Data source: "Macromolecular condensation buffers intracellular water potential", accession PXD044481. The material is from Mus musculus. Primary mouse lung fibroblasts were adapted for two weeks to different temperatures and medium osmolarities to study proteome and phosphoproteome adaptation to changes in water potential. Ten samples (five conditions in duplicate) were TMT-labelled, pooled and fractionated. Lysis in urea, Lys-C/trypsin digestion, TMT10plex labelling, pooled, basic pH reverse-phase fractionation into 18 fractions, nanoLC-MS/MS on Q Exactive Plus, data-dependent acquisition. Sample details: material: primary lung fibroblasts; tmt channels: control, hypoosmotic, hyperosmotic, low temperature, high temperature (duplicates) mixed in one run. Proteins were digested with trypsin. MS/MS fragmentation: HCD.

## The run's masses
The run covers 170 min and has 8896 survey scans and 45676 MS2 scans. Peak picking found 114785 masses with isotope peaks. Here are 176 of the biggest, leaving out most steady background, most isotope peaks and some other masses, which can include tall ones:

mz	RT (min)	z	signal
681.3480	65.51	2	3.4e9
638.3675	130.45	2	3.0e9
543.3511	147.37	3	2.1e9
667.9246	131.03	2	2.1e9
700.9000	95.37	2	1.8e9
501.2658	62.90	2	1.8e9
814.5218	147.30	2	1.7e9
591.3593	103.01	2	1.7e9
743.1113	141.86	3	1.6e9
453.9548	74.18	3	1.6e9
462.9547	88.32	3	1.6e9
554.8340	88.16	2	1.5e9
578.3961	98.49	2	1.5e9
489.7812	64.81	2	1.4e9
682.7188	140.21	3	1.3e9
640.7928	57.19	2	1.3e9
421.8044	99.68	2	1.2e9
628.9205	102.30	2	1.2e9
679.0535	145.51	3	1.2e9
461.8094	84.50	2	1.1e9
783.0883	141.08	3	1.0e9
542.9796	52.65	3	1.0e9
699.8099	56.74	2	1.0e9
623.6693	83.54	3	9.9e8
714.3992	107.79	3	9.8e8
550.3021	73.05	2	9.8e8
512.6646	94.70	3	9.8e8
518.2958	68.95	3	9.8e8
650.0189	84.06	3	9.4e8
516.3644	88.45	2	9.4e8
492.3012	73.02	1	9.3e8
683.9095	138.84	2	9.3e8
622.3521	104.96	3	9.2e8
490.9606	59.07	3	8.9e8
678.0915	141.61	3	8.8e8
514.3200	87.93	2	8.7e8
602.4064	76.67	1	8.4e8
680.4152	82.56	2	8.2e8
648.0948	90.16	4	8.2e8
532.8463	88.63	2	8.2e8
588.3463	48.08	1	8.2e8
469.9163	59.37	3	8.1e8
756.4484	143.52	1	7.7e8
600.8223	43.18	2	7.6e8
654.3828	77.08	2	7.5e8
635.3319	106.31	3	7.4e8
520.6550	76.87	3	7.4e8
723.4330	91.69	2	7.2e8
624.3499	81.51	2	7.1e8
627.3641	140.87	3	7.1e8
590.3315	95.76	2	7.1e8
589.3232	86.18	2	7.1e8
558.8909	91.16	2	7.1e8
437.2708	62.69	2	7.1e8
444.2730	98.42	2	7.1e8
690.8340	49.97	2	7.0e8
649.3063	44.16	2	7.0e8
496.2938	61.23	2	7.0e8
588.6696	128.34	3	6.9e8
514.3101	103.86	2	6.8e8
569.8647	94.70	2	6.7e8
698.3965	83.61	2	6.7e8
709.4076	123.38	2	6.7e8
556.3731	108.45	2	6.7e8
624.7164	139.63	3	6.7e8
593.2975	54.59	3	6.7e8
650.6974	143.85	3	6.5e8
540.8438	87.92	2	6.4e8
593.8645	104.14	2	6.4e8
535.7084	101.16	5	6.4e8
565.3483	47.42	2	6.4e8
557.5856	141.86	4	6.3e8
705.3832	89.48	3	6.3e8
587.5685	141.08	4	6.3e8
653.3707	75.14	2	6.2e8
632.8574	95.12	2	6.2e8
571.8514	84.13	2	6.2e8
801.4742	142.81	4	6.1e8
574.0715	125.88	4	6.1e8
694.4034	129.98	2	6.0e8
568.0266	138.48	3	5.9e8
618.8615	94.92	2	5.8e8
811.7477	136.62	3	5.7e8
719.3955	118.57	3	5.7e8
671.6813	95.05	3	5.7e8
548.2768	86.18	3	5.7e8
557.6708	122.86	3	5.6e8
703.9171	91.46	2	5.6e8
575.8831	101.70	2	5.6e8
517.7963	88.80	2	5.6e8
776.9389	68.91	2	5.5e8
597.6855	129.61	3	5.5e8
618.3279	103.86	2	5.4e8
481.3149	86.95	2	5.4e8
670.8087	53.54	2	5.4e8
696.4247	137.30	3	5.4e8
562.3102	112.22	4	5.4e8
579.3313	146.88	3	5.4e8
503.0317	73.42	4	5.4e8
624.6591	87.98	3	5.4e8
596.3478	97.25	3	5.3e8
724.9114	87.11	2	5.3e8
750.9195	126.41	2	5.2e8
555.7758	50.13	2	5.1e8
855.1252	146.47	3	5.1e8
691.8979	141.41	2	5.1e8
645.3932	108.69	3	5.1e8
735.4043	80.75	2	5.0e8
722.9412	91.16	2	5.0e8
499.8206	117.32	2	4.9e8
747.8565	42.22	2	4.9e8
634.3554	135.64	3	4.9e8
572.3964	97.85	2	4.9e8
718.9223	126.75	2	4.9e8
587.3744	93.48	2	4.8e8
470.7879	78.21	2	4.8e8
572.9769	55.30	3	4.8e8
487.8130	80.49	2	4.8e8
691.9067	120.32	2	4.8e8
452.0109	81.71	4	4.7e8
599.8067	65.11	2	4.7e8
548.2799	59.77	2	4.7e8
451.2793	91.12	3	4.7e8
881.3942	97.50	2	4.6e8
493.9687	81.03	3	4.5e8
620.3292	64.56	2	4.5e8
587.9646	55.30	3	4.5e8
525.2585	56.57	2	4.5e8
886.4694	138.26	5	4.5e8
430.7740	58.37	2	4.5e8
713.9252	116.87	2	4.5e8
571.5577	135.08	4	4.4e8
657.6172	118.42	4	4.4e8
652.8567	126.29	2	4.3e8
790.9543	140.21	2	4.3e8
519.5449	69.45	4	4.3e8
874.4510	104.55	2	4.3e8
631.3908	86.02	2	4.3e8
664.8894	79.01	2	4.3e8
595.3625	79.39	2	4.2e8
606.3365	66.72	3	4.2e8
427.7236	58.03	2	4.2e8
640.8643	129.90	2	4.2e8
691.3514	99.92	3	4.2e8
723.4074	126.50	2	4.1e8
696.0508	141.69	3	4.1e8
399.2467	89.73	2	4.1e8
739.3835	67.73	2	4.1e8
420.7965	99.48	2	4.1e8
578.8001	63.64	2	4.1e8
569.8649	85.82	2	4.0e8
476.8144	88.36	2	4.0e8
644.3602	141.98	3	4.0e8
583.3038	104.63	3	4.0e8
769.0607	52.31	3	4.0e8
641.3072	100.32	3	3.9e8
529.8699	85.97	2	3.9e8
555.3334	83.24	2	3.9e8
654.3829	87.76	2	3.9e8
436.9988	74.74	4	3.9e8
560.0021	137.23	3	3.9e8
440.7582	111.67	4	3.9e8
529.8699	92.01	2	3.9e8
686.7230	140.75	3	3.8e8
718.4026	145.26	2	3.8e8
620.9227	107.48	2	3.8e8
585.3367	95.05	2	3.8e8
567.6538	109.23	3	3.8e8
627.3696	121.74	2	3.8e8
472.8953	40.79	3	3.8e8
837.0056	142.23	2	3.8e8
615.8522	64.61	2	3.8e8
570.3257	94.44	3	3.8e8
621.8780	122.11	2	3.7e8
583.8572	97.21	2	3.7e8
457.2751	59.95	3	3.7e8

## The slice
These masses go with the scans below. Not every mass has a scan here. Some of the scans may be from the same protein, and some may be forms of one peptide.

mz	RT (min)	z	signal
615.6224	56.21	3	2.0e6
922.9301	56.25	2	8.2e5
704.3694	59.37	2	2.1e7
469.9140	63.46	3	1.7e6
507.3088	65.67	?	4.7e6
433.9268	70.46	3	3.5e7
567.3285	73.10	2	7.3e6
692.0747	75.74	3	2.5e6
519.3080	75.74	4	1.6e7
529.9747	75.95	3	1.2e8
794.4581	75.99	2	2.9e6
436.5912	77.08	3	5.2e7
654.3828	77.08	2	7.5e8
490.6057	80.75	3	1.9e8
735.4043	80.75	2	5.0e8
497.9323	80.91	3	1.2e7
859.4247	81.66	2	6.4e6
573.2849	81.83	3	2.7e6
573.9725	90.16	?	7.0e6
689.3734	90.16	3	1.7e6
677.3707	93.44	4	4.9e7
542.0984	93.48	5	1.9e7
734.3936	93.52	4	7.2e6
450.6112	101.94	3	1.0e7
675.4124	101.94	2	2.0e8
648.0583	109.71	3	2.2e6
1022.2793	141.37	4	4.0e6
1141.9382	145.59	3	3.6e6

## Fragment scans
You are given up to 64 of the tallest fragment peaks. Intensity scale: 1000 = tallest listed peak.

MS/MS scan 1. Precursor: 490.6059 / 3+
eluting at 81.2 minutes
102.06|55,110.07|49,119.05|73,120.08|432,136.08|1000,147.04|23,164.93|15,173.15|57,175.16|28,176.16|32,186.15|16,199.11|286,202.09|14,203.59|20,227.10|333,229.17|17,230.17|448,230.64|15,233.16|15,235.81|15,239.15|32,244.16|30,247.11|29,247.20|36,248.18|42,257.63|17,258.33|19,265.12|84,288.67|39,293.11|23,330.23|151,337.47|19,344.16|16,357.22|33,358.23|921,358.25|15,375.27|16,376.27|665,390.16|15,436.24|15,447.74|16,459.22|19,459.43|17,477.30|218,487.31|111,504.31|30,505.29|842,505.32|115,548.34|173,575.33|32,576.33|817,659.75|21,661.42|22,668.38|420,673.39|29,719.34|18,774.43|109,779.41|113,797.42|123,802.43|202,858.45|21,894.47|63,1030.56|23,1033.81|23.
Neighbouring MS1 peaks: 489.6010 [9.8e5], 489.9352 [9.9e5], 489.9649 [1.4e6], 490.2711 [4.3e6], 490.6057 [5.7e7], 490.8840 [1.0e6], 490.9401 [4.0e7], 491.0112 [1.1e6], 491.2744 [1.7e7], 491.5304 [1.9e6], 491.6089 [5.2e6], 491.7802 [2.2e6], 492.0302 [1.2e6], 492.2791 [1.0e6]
Top hit: (tmt)-QFAPEYEK(tmt) - 99%
Protein: Protein disulfide-isomerase A4 (Pdia4, P08003)
Labelled peaks:
mz,ion
136.08,immonium Y
358.23,b1
576.33,b3
376.27,y1
230.17,whole tag
120.08,immonium F
668.38,y3
227.10,int. PE
199.11,int. PE-CO
477.30,a2
802.43,b5
548.34,a3
330.23,a1
797.42,y4
505.32,y2
779.41,y4-H2O
487.31,y2-H2O
774.43,a5
265.12,int. EY-CO
894.47,y5
102.06,immonium E
244.16,y2-H2O(2+)
673.39,b4
293.11,int. EY
447.74,y5(2+)
390.16,int. PEY

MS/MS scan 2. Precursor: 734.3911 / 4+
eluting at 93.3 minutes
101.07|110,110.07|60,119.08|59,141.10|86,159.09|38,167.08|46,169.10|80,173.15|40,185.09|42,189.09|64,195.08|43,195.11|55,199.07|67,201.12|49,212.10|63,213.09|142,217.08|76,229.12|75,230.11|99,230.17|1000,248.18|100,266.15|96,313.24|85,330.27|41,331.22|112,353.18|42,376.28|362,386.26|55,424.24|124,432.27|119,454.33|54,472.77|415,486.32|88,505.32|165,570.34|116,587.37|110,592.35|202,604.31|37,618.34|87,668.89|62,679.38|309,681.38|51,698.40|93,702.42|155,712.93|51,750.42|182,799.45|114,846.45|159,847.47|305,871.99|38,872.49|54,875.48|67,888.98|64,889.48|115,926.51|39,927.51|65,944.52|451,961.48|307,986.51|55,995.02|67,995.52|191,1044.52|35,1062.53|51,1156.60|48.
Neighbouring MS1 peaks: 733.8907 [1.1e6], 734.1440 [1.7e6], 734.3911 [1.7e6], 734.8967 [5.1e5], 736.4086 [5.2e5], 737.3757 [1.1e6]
Top hit: (tmt)-TTWDIDTQTQK(tmt)PDPPASSEK(tmt) picked at isotope +2 - 95%
Protein: Phostensin (Ppp1r18, Q8BQ30)
Labelled peaks:
mz,ion
230.17,whole tag
944.52,y7
472.77,y7(2+)
376.28,y1
679.38,y4
961.48,b6
847.47,y6
592.35,y3
995.52,b13(2+) isotope
750.42,y5
505.32,y2
846.45,b5
213.09,int. PD
424.24,y6(2+)
432.27,b2
570.34,int. K(tmt)PD
889.48,b11(2+) isotope
331.22,b1
101.07,immonium Q
587.37,int. TQK(tmt)
230.11,int. TQ
266.15,int. PPA
698.40,int. QK(tmt)PD
486.32,int. QK(tmt)
618.34,b3
141.10,int. PA-CO
169.10,int. PA
217.08,int. DT
229.12,int. DI
199.07,int. DT-H2O
995.02,b13(2+)
927.51,y7-H2O isotope
888.98,b11(2+)
189.09,int. DT-CO
212.10,int. TQ-H2O
986.51,b13-NH3(2+)
195.11,int. PP
872.49,y12(2+) isotope
1062.53,b7
201.12,int. DI-CO
1156.60,y9
185.09,int. PD-CO
353.18,int. PPAS
926.51,y7-H2O
871.99,y12(2+)
159.09,immonium W
1044.52,b7-H2O

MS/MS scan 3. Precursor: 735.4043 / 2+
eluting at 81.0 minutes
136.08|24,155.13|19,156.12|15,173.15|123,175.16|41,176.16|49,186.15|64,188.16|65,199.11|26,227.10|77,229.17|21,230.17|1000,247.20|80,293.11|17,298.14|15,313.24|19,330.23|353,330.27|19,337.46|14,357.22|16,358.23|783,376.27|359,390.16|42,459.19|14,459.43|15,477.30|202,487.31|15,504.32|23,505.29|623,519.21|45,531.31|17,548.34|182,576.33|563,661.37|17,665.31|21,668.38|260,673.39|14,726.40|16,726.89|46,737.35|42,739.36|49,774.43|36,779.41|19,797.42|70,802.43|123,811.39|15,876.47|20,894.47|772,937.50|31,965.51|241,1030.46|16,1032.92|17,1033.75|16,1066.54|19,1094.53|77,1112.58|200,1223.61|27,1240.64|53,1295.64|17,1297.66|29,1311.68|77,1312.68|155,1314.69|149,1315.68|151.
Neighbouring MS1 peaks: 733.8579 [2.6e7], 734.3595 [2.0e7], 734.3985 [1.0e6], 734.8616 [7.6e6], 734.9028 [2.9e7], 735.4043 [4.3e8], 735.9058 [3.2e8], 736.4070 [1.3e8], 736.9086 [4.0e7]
Same neutral mass as scan 1, in a different charge state and at about the same time. Shared peaks include that scan's b1, b3, b4, b5, y1, y3, y4 and y5.
Top hit: (tmt)-QFAPEYEK(tmt) - 99%
Protein: Protein disulfide-isomerase A4 (Pdia4, P08003)
Labelled peaks:
mz,ion
230.17,whole tag
358.23,b1
894.47,y5
505.29,b2
576.33,b3
376.27,y1
330.23,a1
668.38,y3
477.30,a2
1112.58,y7
548.34,a3
802.43,b5
227.10,int. PE
1094.53,b7
797.42,y4
726.89,prec-NH3(2+)
519.21,int. PEYE
390.16,int. PEY
774.43,a5
199.11,int. PE-CO
136.08,immonium Y
876.47,y5-H2O
1066.54,a7
779.41,y4-H2O
293.11,int. EY
726.40,prec-H2O(2+)
487.31,y2-H2O
298.14,int. APE
673.39,b4

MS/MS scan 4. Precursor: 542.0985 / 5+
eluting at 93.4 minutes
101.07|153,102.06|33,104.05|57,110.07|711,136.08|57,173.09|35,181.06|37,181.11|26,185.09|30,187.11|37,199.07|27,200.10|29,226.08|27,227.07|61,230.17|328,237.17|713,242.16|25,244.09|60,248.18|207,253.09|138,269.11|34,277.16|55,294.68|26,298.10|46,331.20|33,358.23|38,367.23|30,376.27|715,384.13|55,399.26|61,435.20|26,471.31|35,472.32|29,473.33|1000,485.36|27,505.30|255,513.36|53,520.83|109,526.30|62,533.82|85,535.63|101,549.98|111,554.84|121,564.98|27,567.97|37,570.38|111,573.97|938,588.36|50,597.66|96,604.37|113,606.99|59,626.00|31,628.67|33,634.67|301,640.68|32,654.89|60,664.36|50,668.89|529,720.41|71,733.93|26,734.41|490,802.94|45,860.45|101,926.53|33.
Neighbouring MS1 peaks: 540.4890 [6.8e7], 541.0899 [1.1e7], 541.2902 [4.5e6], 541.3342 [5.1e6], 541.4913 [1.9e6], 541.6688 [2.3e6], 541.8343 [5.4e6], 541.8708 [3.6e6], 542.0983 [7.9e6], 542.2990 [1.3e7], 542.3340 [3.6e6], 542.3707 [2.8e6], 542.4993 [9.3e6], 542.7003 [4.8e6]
Top hit: (tmt)-QLVARPDVVEMHDVTAQDPK(tmt) - 99%
Protein: Splicing factor 3B subunit 2 (Sf3b2, Q3UJB0)
Labelled peaks:
mz,ion
473.33,y2
573.97,b13(3+)
376.27,y1
237.17,y2(2+)
110.07,immonium H
668.89,b10(2+)
734.41,b11(2+)
230.17,whole tag
505.30,b7(2+)
101.07,immonium Q
253.09,int. HD
554.84,b8(2+)
604.37,b9(2+)
570.38,b3
860.45,b13(2+)
535.63,b12(3+)
399.26,b5(2+)
244.09,int. QD
606.99,b14(3+)
104.05,immonium M
384.13,int. MHD
588.36,y3
664.36,b16(3+)
802.94,b12(2+)
358.23,b1
471.31,b2
173.09,int. TA
269.11,int. MH
102.06,immonium E
640.68,b15(3+)
200.10,int. AQ
294.68,y3(2+)

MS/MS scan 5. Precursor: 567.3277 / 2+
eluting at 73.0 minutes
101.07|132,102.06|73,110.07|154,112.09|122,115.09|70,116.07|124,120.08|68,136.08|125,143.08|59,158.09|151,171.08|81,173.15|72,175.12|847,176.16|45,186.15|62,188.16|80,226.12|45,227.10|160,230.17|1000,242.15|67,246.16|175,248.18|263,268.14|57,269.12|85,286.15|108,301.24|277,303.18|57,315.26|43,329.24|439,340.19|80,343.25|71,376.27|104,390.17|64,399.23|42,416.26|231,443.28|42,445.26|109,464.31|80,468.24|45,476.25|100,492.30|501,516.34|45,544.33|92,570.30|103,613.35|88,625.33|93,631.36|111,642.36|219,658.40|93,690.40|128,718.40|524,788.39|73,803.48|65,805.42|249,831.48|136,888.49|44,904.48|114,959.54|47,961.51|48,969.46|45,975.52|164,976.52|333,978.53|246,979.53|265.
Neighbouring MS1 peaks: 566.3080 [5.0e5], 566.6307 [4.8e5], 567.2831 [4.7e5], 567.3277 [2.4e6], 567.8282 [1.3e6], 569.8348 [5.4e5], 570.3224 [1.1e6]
Top hit: (tmt)-VYPELQR - 98%
Protein: Focadhesin (Focad, A2AKG8)
Labelled peaks:
mz,ion
230.17,whole tag
175.12,y1
718.40,b4
492.30,b2
329.24,b1
301.24,a1
805.42,y6
416.26,y3
642.36,y5
227.10,int. PE
158.09,y1-NH3
831.48,b5
101.07,immonium Q
690.40,a4
136.08,immonium Y
112.09,immonium R-NH3
286.15,y2-NH3
625.33,y5-NH3
340.19,int. PEL
464.31,a2
102.06,immonium E
788.39,y6-NH3
242.15,int. LQ
803.48,a5
390.17,int. YPE
303.18,y2
959.54,b6
468.24,int. PELQ
399.23,y3-NH3

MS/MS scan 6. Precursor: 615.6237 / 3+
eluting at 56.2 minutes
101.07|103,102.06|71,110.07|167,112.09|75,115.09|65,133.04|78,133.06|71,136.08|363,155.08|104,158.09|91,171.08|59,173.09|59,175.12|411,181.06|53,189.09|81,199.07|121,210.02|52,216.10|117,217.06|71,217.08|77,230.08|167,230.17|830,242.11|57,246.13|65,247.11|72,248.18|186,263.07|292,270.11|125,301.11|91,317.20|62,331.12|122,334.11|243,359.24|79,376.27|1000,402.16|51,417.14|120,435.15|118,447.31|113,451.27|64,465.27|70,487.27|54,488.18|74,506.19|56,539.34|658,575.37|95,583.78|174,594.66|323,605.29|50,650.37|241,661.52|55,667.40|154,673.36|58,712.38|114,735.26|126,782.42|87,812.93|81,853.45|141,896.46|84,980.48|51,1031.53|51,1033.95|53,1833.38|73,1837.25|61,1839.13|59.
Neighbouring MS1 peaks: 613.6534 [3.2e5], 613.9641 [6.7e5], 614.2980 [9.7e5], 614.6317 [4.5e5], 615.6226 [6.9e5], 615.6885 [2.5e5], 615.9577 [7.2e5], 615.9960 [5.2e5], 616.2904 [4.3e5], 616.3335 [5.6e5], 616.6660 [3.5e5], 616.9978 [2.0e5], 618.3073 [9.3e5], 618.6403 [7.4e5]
Top hit: M(ox)DATANDITNDQYK(tmt) - 99%
Protein: Protein disulfide-isomerase A4 (Pdia4, P08003)
Labelled peaks:
mz,ion
376.27,y1
230.17,whole tag
539.34,y2
136.08,immonium Y
263.07,b2
334.11,b3
650.37,y3-NH3
667.40,y3
735.26,b7
270.11,b3-CH4SO
331.12,int. TND
199.07,b2-CH4SO
417.14,b4-H2O
435.15,b4
101.07,immonium Q
301.11,int. AND
782.42,y4
896.46,y5
488.18,b5-H2O
506.19,b5
402.16,int. TAND
980.48,y6-NH3

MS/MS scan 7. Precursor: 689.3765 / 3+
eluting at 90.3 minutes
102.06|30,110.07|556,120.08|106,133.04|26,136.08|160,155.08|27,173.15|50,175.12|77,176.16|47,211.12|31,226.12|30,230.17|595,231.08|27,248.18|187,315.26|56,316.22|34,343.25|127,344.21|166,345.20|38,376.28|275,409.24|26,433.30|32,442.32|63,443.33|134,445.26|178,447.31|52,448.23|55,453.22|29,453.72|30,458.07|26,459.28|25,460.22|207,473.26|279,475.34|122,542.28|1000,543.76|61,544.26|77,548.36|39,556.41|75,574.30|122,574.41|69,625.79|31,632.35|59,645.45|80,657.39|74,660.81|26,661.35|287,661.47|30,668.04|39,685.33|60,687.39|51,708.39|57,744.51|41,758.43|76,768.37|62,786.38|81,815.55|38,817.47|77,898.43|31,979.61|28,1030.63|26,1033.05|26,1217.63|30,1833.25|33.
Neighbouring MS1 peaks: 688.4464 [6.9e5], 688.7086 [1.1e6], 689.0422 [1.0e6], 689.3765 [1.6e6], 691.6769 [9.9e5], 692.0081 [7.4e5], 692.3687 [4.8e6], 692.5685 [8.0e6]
Top hit: unknown

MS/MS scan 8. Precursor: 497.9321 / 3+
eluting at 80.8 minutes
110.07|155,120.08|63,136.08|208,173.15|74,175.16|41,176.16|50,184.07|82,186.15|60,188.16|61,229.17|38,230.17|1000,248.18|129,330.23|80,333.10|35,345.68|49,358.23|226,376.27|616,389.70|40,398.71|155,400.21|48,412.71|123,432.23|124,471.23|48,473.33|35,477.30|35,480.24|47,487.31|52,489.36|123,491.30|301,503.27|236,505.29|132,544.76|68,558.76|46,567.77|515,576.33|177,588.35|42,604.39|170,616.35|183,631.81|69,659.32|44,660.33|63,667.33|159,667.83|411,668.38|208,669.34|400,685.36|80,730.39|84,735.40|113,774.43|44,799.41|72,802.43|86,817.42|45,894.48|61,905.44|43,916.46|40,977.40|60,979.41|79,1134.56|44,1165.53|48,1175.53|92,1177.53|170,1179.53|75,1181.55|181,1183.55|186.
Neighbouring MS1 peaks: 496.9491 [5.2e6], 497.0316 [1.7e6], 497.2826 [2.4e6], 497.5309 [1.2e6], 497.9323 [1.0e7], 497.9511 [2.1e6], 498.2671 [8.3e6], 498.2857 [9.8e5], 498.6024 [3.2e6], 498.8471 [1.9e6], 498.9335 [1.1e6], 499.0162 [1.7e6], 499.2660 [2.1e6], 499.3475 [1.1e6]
Against scan 1, the neutral mass is about 21.98 Da heavier. Shared peaks include that scan's b1, b3, y1 and y3. Moved by the same mass: that scan's y5 to 916.46.
Top hit: (tmt)-QFAPEYEK(tmt) with a sodium ion in place of a proton (+21.982 Da); the site is not settled - 90%
Protein: Protein disulfide-isomerase A4 (Pdia4, P08003)
Labelled peaks:
mz,ion
230.17,whole tag
376.27,y1
358.23,b1
668.38,y3
136.08,immonium Y
576.33,b3
505.29,b2
330.23,a1
120.08,immonium F
487.31,y2-H2O
1134.56,y7
916.46,y5
477.30,a2

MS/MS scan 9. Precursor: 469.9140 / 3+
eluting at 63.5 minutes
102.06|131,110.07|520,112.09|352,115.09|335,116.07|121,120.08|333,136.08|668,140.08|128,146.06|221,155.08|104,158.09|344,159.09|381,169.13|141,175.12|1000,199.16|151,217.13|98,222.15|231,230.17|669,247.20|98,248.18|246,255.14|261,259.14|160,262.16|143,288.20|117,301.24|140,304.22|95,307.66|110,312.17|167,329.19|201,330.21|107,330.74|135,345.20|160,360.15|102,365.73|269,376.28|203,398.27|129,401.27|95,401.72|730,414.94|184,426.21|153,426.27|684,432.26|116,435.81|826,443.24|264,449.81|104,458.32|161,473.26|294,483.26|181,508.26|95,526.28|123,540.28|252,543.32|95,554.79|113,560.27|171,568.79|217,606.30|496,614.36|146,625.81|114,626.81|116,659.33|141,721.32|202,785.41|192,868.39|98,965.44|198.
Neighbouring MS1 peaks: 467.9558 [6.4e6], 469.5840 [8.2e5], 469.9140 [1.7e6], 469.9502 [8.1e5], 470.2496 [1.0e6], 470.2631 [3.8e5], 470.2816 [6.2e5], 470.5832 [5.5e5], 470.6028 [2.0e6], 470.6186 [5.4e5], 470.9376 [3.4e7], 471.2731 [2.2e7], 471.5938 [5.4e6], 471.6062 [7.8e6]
Top hit: (tmt)-GRPFDYNGPR - 99%
Protein: Protein disulfide-isomerase A4 (Pdia4, P08003)
Labelled peaks:
mz,ion
175.12,y1
401.72,b5(2+)
426.27,b2-NH3
230.17,whole tag
136.08,immonium Y
606.30,y5
112.09,immonium R-NH3
158.09,y1-NH3
120.08,immonium F
443.24,y4
255.14,y2-NH3
540.28,b7(2+)
222.15,b2(2+)
568.79,b8(2+)
721.32,y6
329.19,y3
965.44,y8
785.41,b5-NH3
483.26,b6(2+)
560.27,b8-NH3(2+)
312.17,y3-NH3
426.21,y4-NH3
262.16,b3-NH3(2+)
155.08,int. GP
360.15,int. PFD
868.39,y7

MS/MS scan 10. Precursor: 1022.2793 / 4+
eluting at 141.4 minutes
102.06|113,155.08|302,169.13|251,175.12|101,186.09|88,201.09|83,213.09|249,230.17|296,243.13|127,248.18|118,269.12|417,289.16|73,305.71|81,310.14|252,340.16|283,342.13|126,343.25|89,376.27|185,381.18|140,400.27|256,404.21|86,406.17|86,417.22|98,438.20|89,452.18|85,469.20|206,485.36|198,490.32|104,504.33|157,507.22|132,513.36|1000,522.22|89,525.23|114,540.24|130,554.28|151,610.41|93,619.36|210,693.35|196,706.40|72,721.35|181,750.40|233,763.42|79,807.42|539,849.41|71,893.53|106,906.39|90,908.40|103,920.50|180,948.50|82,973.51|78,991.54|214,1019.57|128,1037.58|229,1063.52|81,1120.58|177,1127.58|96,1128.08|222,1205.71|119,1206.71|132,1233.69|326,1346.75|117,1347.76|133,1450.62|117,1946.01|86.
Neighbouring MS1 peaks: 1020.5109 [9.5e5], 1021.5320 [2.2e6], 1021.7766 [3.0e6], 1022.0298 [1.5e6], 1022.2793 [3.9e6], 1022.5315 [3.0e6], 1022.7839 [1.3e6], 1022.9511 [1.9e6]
Top hit: (tmt)-LGLPPGEGSPVPGNAEAGPPDPDESAVLLEAIGPVHQNR picked at isotope +3 - 70%; alternatively (tmt)-LGLPPGEGSPVPGN(deam)AEAGPPDPDESAVLLEAIGPVHQNR picked at isotope +2 - 15%
A deamidated peptide is hard to tell from a heavier isotope of the unmodified one.
Protein: Phostensin (Ppp1r18, Q8BQ30)
Labelled peaks under the best match:
mz,ion
513.36,b3
807.42,y7
269.12,int. PGN
1233.69,b11
155.08,int. PG
230.17,whole tag
340.16,int. PGNA
400.27,b2
310.14,int. PPD
213.09,int. PD
750.40,y6
1037.58,b9
1128.08,y21(2+) isotope
991.54,y9
469.20,int. PGNAE
485.36,a3
920.50,y8
1120.58,y10
554.28,y4
381.18,int. PPGE
1347.76,y12 isotope
1206.71,a11 isotope
540.24,int. PGNAEA
1019.57,b9-H2O
243.13,int. LE
342.13,int. PDE
1205.71,a11
1346.75,y12
525.23,int. PPGEGS
102.06,immonium E
893.53,b7
175.12,y1
417.22,y3
1127.58,y21(2+)
610.41,b4
522.22,int. PPDPD
343.25,b1
438.20,int. PPGEG
186.09,int. NA
404.21,y7(2+)
201.09,int. AE
289.16,y2

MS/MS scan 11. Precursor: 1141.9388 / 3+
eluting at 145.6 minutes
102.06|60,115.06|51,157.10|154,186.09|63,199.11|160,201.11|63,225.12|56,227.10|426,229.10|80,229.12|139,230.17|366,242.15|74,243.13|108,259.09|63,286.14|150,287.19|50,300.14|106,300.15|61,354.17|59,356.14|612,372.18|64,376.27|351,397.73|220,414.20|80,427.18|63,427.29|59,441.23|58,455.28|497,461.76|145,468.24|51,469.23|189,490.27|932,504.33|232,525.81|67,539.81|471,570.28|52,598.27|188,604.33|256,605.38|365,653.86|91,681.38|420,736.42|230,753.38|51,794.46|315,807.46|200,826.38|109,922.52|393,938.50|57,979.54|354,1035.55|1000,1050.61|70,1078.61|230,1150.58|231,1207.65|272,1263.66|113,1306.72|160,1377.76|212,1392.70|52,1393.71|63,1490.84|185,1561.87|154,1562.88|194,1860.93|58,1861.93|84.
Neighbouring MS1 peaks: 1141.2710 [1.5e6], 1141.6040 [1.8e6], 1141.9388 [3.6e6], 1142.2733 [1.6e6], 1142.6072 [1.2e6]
Top hit: (tmt)-GPAPELQGVEVALAPEELELDPMAMTQK(tmt) picked at isotope +2 - 99%
Protein: Splicing factor 3B subunit 2 (Sf3b2, Q3UJB0)
Labelled peaks:
mz,ion
1035.55,y7
356.14,int. PEE
455.28,b3
227.10,int. PE
681.38,b5
922.52,b7
230.17,whole tag
605.38,y3
979.54,b8
376.27,y1
794.46,b6
1207.65,b10
504.33,y2
1150.58,y8
736.42,y4
1078.61,b9
1377.76,b12
807.46,y5
1562.88,b14 isotope
469.23,int. PEEL
598.27,int. PEELE
1490.84,b13
199.11,int. PE-CO
1306.72,b11
1561.87,b14
157.10,int. GV
286.14,int. GVE
229.12,int. VE
1263.66,y9
243.13,int. EL
300.14,int. PMA
1861.93,y14 isotope
414.20,int. QGVE
229.10,int. PM
242.15,int. LQ
1050.61,a9
372.18,int. EEL
186.09,int. QG
427.18,int. APEE
201.11,int. PM-CO
1393.71,y10 isotope
259.09,int. EE
300.15,int. EVA
102.06,immonium E
354.17,int. EEL-H2O
427.29,a3
1860.93,y14
938.50,y6
225.12,int. EL-H2O
1392.70,y10
468.24,int. PELQ
287.19,b1

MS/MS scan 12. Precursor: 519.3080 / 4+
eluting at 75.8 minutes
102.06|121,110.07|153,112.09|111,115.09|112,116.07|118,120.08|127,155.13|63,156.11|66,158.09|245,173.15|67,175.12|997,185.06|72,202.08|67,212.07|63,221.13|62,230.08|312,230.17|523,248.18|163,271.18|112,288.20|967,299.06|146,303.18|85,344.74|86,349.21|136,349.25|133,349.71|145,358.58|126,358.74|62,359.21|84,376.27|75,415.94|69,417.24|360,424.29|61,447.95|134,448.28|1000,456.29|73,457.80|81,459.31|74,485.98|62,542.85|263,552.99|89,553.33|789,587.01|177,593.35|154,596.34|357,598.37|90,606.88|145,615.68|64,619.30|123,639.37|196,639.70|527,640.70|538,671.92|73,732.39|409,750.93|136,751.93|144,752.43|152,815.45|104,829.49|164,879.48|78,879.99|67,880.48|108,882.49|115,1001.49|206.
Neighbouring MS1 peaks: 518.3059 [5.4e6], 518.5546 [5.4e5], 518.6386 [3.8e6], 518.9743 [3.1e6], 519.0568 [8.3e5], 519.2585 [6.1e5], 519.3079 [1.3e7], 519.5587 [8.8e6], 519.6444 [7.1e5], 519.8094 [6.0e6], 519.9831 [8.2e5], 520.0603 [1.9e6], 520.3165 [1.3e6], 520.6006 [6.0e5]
Top hit: (tmt)-EK(tmt)K(tmt)PGDLSDELR - 99%
Protein: Splicing factor 3B subunit 2 (Sf3b2, Q3UJB0)
Labelled peaks:
mz,ion
448.28,b6(3+)
175.12,y1
288.20,y2
553.33,b9(3+)
230.17,whole tag
732.39,y6
417.24,y3
596.34,b10(3+)
158.09,y1-NH3
1001.49,y9
829.49,b9(2+)
358.58,b3(3+)
619.30,y5
102.06,immonium E
271.18,y2-NH3
112.09,immonium R-NH3
359.21,b1
671.92,b6(2+)
358.74,b2(2+)
485.98,b7(3+)

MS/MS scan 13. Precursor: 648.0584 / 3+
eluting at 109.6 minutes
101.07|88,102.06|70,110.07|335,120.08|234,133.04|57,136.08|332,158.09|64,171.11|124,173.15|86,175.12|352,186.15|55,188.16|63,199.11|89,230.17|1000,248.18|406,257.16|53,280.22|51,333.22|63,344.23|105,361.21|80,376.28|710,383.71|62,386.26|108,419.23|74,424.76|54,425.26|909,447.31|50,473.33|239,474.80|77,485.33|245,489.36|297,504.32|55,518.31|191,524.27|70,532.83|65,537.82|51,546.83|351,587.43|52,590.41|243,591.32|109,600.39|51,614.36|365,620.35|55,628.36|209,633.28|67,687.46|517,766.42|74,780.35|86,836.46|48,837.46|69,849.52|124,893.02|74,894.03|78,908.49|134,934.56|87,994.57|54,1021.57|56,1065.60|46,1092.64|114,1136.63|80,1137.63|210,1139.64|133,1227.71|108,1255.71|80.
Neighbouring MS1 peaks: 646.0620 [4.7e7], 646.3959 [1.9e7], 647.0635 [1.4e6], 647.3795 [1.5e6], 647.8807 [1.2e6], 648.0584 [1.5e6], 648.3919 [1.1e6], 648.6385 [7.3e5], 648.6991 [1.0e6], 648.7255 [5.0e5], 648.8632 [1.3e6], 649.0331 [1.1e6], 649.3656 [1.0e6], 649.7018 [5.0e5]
Top hit: (tmt)-K(tmt)FDVSGYPTIK(tmt) - 99%
Protein: Protein disulfide-isomerase A4 (Pdia4, P08003)
Labelled peaks:
mz,ion
230.17,whole tag
425.26,b3(2+)
376.28,y1
687.46,y4
546.83,b6(2+)
136.08,immonium Y
489.36,y2
590.41,y3
120.08,immonium F
628.36,b7(2+)
518.31,b5(2+)
849.52,b3
171.11,int. PT-CO
1092.64,b6
1227.71,a7
344.23,y4(2+)
199.11,int. PT
1255.71,b7
474.80,b4(2+)
994.57,y7
587.43,b1
537.82,b6-H2O(2+)

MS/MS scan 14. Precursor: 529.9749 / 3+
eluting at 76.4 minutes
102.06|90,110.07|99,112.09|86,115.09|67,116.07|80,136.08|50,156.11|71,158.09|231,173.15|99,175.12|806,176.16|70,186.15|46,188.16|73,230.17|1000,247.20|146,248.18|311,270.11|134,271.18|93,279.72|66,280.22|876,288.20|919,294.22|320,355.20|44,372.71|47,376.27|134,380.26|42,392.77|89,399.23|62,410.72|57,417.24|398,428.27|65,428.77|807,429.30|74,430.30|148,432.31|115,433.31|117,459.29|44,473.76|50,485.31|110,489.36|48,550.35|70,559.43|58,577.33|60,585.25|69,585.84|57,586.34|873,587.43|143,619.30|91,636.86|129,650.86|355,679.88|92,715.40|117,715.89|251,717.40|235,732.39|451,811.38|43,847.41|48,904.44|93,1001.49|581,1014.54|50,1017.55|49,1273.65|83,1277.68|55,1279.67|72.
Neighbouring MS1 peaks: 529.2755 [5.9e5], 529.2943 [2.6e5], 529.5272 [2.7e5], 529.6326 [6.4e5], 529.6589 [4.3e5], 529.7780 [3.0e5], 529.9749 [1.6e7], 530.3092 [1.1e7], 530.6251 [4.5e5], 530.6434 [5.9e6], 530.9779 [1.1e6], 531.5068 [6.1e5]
Against scan 12, this peptide measures about 486.30 Da lighter. The peaks in common include scan 12's y1, y2, y3, y5, y6 and y9. Shifted by that mass, divided by the ion's charge: that scan's b6(2+) to 428.77 (b4(2+) here), b9(2+) to 586.34 (b7(2+) here).
Top hit: (tmt)-K(tmt)PGDLSDELR - 99%
Protein: Splicing factor 3B subunit 2 (Sf3b2, Q3UJB0)
Labelled peaks:
mz,ion
230.17,whole tag
288.20,y2
586.34,b7(2+)
428.77,b4(2+)
175.12,y1
1001.49,y9
732.39,y6
417.24,y3
650.86,b8(2+)
294.22,b1(2+)
158.09,y1-NH3
587.43,b1
270.11,int. PGD
485.31,b5(2+)
904.44,y8
271.18,y2-NH3
619.30,y5
102.06,immonium E
112.09,immonium R-NH3
585.25,int. PGDLSD
399.23,y3-H2O
577.33,b7-H2O(2+)
559.43,a1
847.41,y7

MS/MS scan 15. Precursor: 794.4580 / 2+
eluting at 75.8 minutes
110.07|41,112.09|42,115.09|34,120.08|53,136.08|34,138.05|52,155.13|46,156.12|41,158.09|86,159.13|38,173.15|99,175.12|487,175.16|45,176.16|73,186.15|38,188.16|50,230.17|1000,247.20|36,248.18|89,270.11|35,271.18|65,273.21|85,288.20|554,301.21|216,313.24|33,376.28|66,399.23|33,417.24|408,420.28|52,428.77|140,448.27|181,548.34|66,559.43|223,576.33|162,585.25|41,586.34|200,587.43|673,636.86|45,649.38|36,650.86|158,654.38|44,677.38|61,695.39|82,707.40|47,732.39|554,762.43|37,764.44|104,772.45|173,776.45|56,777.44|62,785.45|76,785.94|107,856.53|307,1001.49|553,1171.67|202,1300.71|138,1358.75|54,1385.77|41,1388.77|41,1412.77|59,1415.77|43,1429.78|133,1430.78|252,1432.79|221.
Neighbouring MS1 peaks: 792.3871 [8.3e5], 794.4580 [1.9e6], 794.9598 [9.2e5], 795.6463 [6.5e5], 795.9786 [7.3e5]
The same neutral mass as scan 14, in a different charge state. Recurring here: that scan's b1, b7(2+), b8(2+), y1, y2, y3, y6 and y9.
Top hit: (tmt)-K(tmt)PGDLSDELR - 99%
Protein: Splicing factor 3B subunit 2 (Sf3b2, Q3UJB0)
Labelled peaks:
mz,ion
230.17,whole tag
587.43,b1
288.20,y2
732.39,y6
1001.49,y9
175.12,y1
417.24,y3
856.53,b4
559.43,a1
1171.67,b7
586.34,b7(2+)
650.86,b8(2+)
1300.71,b8
785.94,prec-NH3(2+)
158.09,y1-NH3
785.45,prec-H2O(2+)
271.18,y2-NH3
707.40,b9(2+)
112.09,immonium R-NH3
585.25,int. PGDLSD
270.11,int. PGD
399.23,y3-H2O

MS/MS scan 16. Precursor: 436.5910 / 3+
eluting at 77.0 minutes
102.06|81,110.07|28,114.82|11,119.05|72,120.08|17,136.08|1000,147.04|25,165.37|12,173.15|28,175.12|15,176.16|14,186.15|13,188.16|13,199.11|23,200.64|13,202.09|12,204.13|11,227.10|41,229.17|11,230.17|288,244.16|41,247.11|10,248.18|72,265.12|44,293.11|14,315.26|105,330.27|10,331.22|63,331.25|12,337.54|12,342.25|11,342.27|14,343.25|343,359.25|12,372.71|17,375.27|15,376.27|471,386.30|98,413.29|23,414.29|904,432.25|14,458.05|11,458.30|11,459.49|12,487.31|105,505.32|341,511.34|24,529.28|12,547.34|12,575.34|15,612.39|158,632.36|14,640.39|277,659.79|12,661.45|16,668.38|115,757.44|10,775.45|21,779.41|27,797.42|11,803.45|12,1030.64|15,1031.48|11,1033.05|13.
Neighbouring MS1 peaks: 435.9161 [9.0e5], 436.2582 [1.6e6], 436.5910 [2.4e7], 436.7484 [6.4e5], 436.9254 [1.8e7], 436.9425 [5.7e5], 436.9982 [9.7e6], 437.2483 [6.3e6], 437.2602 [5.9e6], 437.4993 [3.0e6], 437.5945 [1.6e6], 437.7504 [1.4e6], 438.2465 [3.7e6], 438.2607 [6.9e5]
Top hit: (tmt)-LAPEYEK(tmt) - 99%
Protein: Protein disulfide-isomerase A4 (Pdia4, P08003)
Labelled peaks:
mz,ion
136.08,immonium Y
414.29,b2
376.27,y1
343.25,b1
505.32,y2
230.17,whole tag
640.39,b4
612.39,a4
668.38,y3
315.26,a1
487.31,y2-H2O
386.30,a2
102.06,immonium E
265.12,int. EY-CO
244.16,y2-H2O(2+)
227.10,int. PE
779.41,y4-H2O
511.34,b3
199.11,int. PE-CO
775.45,a5
293.11,int. EY
359.25,y1-NH3
803.45,b5
797.42,y4

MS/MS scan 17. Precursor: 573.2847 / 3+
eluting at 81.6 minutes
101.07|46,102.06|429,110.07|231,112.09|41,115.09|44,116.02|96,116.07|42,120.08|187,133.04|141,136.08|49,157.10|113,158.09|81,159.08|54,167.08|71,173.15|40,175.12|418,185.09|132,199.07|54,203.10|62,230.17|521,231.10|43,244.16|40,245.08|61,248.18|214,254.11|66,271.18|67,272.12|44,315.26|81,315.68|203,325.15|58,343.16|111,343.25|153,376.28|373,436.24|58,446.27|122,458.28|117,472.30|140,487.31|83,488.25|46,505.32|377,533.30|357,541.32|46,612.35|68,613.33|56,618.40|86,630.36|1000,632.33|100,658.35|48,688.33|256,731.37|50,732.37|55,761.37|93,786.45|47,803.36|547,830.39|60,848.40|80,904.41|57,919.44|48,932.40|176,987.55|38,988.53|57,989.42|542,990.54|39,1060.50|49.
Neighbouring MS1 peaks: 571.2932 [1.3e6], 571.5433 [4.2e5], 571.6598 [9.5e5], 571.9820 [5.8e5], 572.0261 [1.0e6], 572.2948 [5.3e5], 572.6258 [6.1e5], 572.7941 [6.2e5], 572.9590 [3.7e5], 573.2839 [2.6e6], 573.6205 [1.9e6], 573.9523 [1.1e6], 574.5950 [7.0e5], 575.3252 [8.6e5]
Top hit: (tmt)-LDDDDEGVPSSALR - 99%
Protein: Cyclin-dependent kinase 5 (Cdk5, P49615)
Labelled peaks:
mz,ion
630.36,y6
803.36,b5
989.42,b7
230.17,whole tag
102.06,immonium E
175.12,y1
533.30,y5
688.33,b4
315.68,y6(2+)
932.40,b6
343.25,b1
185.09,int. PS
446.27,y4
458.28,b2
157.10,int. GV
343.16,int. PSSA
315.26,a1
158.09,y1-NH3
167.08,int. PS-H2O
612.35,y6-H2O
271.18,y2-NH3
254.11,int. PSS-H2O
245.08,int. DE
904.41,a6
613.33,y6-NH3
159.08,int. SA
786.45,y8
272.12,int. PSS
112.09,immonium R-NH3

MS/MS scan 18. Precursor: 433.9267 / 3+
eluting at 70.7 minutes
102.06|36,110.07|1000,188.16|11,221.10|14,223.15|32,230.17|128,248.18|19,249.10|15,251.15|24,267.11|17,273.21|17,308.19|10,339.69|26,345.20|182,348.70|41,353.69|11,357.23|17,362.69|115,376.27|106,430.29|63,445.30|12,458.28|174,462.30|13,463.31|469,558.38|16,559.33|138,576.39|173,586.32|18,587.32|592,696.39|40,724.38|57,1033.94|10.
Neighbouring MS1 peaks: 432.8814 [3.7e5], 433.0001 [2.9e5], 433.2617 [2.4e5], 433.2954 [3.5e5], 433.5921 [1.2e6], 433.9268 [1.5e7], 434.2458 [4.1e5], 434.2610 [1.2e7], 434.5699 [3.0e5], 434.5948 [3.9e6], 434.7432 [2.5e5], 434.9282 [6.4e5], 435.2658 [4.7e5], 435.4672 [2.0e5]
Top hit: (tmt)-DLEHLSK(tmt) - 99%
Protein: Protein disulfide-isomerase A4 (Pdia4, P08003)
Labelled peaks:
mz,ion
110.07,immonium H
587.32,b3
463.31,y2
345.20,b1
458.28,b2
576.39,y3
559.33,a3
230.17,whole tag
362.69,b4(2+)
376.27,y1
430.29,a2
724.38,b4
696.39,a4
102.06,immonium E
223.15,y2-H2O(2+)
251.15,int. HL
357.23,y4(2+)
267.11,int. EH
558.38,y3-H2O
249.10,int. EH-H2O
445.30,y2-H2O
353.69,b4-H2O(2+)

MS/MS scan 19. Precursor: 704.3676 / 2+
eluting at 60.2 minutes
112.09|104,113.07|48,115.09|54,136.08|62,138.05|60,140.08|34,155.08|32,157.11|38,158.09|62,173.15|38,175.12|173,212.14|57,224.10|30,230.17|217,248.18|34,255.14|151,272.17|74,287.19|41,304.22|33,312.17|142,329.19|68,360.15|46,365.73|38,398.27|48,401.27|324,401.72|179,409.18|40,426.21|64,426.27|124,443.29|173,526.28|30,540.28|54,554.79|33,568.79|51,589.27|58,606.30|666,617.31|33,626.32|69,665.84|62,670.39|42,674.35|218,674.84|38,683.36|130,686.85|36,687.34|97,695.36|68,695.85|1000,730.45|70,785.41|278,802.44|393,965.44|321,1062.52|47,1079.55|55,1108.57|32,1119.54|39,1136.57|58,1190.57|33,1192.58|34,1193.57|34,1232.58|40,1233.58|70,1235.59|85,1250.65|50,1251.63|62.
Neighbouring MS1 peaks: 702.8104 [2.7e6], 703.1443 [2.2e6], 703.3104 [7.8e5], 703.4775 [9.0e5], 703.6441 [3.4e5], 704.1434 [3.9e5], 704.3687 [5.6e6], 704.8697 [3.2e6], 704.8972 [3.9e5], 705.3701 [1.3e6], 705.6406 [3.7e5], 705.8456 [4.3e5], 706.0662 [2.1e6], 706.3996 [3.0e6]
Same neutral mass as scan 9, in a different charge state, but 3 min earlier. The peaks in common include scan 9's b5(2+), b7(2+), b8(2+), y1, y3, y5 and y8.
Top hit: (tmt)-GRPFDYNGPR - 99%
Protein: Protein disulfide-isomerase A4 (Pdia4, P08003)
Labelled peaks:
mz,ion
695.85,prec-NH3(2+)
606.30,y5
802.44,b5
965.44,y8
785.41,b5-NH3
230.17,whole tag
401.72,b5(2+)
175.12,y1
443.29,b2
255.14,y2-NH3
312.17,y3-NH3
426.27,b2-NH3
112.09,immonium R-NH3
272.17,y2
695.36,prec-H2O(2+)
329.19,y3
426.21,y4-NH3
158.09,y1-NH3
136.08,immonium Y
1136.57,b8
589.27,y5-NH3
1079.55,b7
540.28,b7(2+)
568.79,b8(2+)
1062.52,b7-NH3
360.15,int. PFD
670.39,b4-NH3
287.19,b1
1119.54,b8-NH3
157.11,y1-H2O
617.31,b9(2+)
155.08,int. GP
1108.57,a8

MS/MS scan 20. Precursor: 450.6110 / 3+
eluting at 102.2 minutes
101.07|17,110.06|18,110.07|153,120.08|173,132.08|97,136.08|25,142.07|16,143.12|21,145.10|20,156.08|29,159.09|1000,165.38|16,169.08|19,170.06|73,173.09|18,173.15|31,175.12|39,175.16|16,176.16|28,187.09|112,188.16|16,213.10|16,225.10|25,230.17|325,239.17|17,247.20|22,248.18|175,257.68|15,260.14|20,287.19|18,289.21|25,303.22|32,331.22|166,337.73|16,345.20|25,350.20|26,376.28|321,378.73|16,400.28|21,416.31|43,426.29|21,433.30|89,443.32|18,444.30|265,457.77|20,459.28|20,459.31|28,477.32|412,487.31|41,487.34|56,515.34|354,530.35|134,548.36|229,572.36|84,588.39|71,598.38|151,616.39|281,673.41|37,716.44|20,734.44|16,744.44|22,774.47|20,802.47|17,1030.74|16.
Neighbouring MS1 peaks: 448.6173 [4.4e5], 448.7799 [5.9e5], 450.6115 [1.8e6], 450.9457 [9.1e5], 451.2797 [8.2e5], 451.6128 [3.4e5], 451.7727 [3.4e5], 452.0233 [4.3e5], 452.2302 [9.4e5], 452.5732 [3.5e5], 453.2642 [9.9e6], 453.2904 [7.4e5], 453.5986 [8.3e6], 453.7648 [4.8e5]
Top hit: (tmt)-TLATWATK(tmt) - 99%
Protein: Importin subunit beta-1 (Kpnb1, P70168)
Labelled peaks:
mz,ion
159.09,immonium W
477.32,y2
515.34,b3
230.17,whole tag
376.28,y1
616.39,b4
444.30,b2
548.36,y3
331.22,b1
598.38,b4-H2O
530.35,y3-H2O
588.39,a4
487.34,a3
416.31,a2
303.22,a1
459.31,y2-H2O
426.29,b2-H2O
145.10,int. AT-CO
774.47,a5
173.09,int. AT
239.17,y2(2+)
802.47,b5
734.44,y4

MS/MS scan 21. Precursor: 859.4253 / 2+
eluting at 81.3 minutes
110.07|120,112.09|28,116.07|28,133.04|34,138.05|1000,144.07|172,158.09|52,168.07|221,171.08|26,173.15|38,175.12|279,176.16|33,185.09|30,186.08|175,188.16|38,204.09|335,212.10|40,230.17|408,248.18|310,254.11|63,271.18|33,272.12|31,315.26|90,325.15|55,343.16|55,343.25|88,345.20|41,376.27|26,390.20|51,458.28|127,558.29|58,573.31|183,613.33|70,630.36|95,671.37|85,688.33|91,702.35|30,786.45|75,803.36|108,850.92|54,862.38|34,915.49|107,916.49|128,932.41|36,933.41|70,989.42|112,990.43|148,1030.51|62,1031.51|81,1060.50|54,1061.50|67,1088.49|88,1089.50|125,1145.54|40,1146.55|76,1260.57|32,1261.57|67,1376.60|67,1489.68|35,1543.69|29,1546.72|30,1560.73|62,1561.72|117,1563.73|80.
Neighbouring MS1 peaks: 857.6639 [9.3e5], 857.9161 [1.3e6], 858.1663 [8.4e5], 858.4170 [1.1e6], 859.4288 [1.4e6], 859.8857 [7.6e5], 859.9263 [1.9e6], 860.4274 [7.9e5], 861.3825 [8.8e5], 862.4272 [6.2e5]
The same neutral mass as scan 17, at another charge and at about the same time. The peaks in common include scan 17's b2, b4, b5, b6, b7, y1, y6 and y8.
Top hit: (tmt)-LDDDDEGVPSSALR - 99%
Protein: Cyclin-dependent kinase 5 (Cdk5, P49615)
Labelled peaks:
mz,ion
230.17,whole tag
175.12,y1
573.31,b3
458.28,b2
989.42,b7
803.36,b5
915.49,y9
630.36,y6
688.33,b4
315.26,a1
343.25,b1
1088.49,b8
786.45,y8
613.33,y6-NH3
1061.50,a8 isotope
254.11,int. PSS-H2O
1030.51,y10
343.16,int. PSSA
1060.50,a8
158.09,y1-NH3
1145.54,y11
932.41,b6
271.18,y2-NH3
1260.57,y12
272.12,int. PSS
112.09,immonium R-NH3

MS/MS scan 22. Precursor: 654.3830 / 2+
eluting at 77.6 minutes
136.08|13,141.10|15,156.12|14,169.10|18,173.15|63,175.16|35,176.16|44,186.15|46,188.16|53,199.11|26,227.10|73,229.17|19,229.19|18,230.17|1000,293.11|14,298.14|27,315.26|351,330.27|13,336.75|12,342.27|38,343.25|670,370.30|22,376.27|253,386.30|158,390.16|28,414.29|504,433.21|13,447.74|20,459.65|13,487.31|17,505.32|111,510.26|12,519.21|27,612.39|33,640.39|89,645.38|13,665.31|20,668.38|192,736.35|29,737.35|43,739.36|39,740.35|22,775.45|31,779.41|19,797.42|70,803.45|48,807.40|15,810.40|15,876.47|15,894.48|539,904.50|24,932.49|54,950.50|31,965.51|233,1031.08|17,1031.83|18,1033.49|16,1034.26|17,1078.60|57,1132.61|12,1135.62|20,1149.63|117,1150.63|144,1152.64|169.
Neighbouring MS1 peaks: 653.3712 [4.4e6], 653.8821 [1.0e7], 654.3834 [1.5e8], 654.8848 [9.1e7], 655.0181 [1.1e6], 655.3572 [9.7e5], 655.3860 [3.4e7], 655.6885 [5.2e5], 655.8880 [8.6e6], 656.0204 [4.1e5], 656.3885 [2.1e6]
Same neutral mass as scan 16, in a different charge state. Shared peaks include scan 16's b1, b2, b4, b5, y1, y2, y3 and y4.
Top hit: (tmt)-LAPEYEK(tmt) - 99%
Protein: Protein disulfide-isomerase A4 (Pdia4, P08003)
Labelled peaks:
mz,ion
230.17,whole tag
343.25,b1
894.48,y5
414.29,b2
315.26,a1
376.27,y1
965.51,y6
668.38,y3
386.30,a2
505.32,y2
640.39,b4
227.10,int. PE
797.42,y4
932.49,b6
803.45,b5
612.39,a4
775.45,a5
390.16,int. PEY
519.21,int. PEYE
298.14,int. APE
199.11,int. PE-CO
904.50,a6
447.74,y5(2+)
779.41,y4-H2O
169.10,int. AP
487.31,y2-H2O
141.10,int. AP-CO
876.47,y5-H2O
293.11,int. EY
136.08,immonium Y
645.38,prec-H2O(2+)

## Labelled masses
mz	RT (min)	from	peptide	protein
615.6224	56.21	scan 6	M(ox)DATANDITNDQYK(tmt)	Pdia4
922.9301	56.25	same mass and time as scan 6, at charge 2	M(ox)DATANDITNDQYK(tmt)	Pdia4
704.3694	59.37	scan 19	(tmt)-GRPFDYNGPR	Pdia4
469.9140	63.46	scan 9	(tmt)-GRPFDYNGPR	Pdia4
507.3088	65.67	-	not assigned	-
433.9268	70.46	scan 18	(tmt)-DLEHLSK(tmt)	Pdia4
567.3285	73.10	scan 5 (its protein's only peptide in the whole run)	(tmt)-VYPELQR	Focad (rests on one peptide)
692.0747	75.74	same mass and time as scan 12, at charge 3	(tmt)-EK(tmt)K(tmt)PGDLSDELR	Sf3b2
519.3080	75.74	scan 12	(tmt)-EK(tmt)K(tmt)PGDLSDELR	Sf3b2
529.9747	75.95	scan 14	(tmt)-K(tmt)PGDLSDELR	Sf3b2
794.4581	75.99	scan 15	(tmt)-K(tmt)PGDLSDELR	Sf3b2
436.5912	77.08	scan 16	(tmt)-LAPEYEK(tmt)	Pdia4
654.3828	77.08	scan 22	(tmt)-LAPEYEK(tmt)	Pdia4
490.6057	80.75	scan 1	(tmt)-QFAPEYEK(tmt)	Pdia4
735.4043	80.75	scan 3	(tmt)-QFAPEYEK(tmt)	Pdia4
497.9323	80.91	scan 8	(tmt)-QFAPEYEK(tmt) with a sodium ion in place of a proton (+21.982 Da) (unlocalised)	Pdia4
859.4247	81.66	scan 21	(tmt)-LDDDDEGVPSSALR	Cdk5
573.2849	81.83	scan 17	(tmt)-LDDDDEGVPSSALR	Cdk5
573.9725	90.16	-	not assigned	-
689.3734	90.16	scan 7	not assigned	-
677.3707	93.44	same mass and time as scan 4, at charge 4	(tmt)-QLVARPDVVEMHDVTAQDPK(tmt)	Sf3b2
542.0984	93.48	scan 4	(tmt)-QLVARPDVVEMHDVTAQDPK(tmt)	Sf3b2
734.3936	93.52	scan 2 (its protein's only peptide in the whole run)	(tmt)-TTWDIDTQTQK(tmt)PDPPASSEK(tmt) picked at isotope +2	Ppp1r18 (rests on one peptide)
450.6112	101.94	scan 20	(tmt)-TLATWATK(tmt)	Kpnb1
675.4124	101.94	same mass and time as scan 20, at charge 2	(tmt)-TLATWATK(tmt)	Kpnb1
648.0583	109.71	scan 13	(tmt)-K(tmt)FDVSGYPTIK(tmt)	Pdia4
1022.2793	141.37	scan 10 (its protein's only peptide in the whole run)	(tmt)-LGLPPGEGSPVPGNAEAGPPDPDESAVLLEAIGPVHQNR picked at isotope +3 (uncertain)	Ppp1r18 (rests on one peptide)
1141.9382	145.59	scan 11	(tmt)-GPAPELQGVEVALAPEELELDPMAMTQK(tmt) picked at isotope +2	Sf3b2

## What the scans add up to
- Scans 1, 3, 6, 8, 9, 13, 16, 18, 19 and 22: 6 peptides of Protein disulfide-isomerase A4 (Pdia4, P08003). These scans cover residues 89-96, 124-134, 205-211, 254-263, 576-589 and 616-622 of its 638 residues.
- Scans 2 and 10: 2 peptides of Phostensin (Ppp1r18, Q8BQ30). These scans cover residues 51-89 and 326-345 of its 594 residues.
- Scans 4, 11, 12, 14 and 15: 4 peptides of Splicing factor 3B subunit 2 (Sf3b2, Q3UJB0). These scans cover residues 450-469, 586-597 and 799-826 of its 878 residues.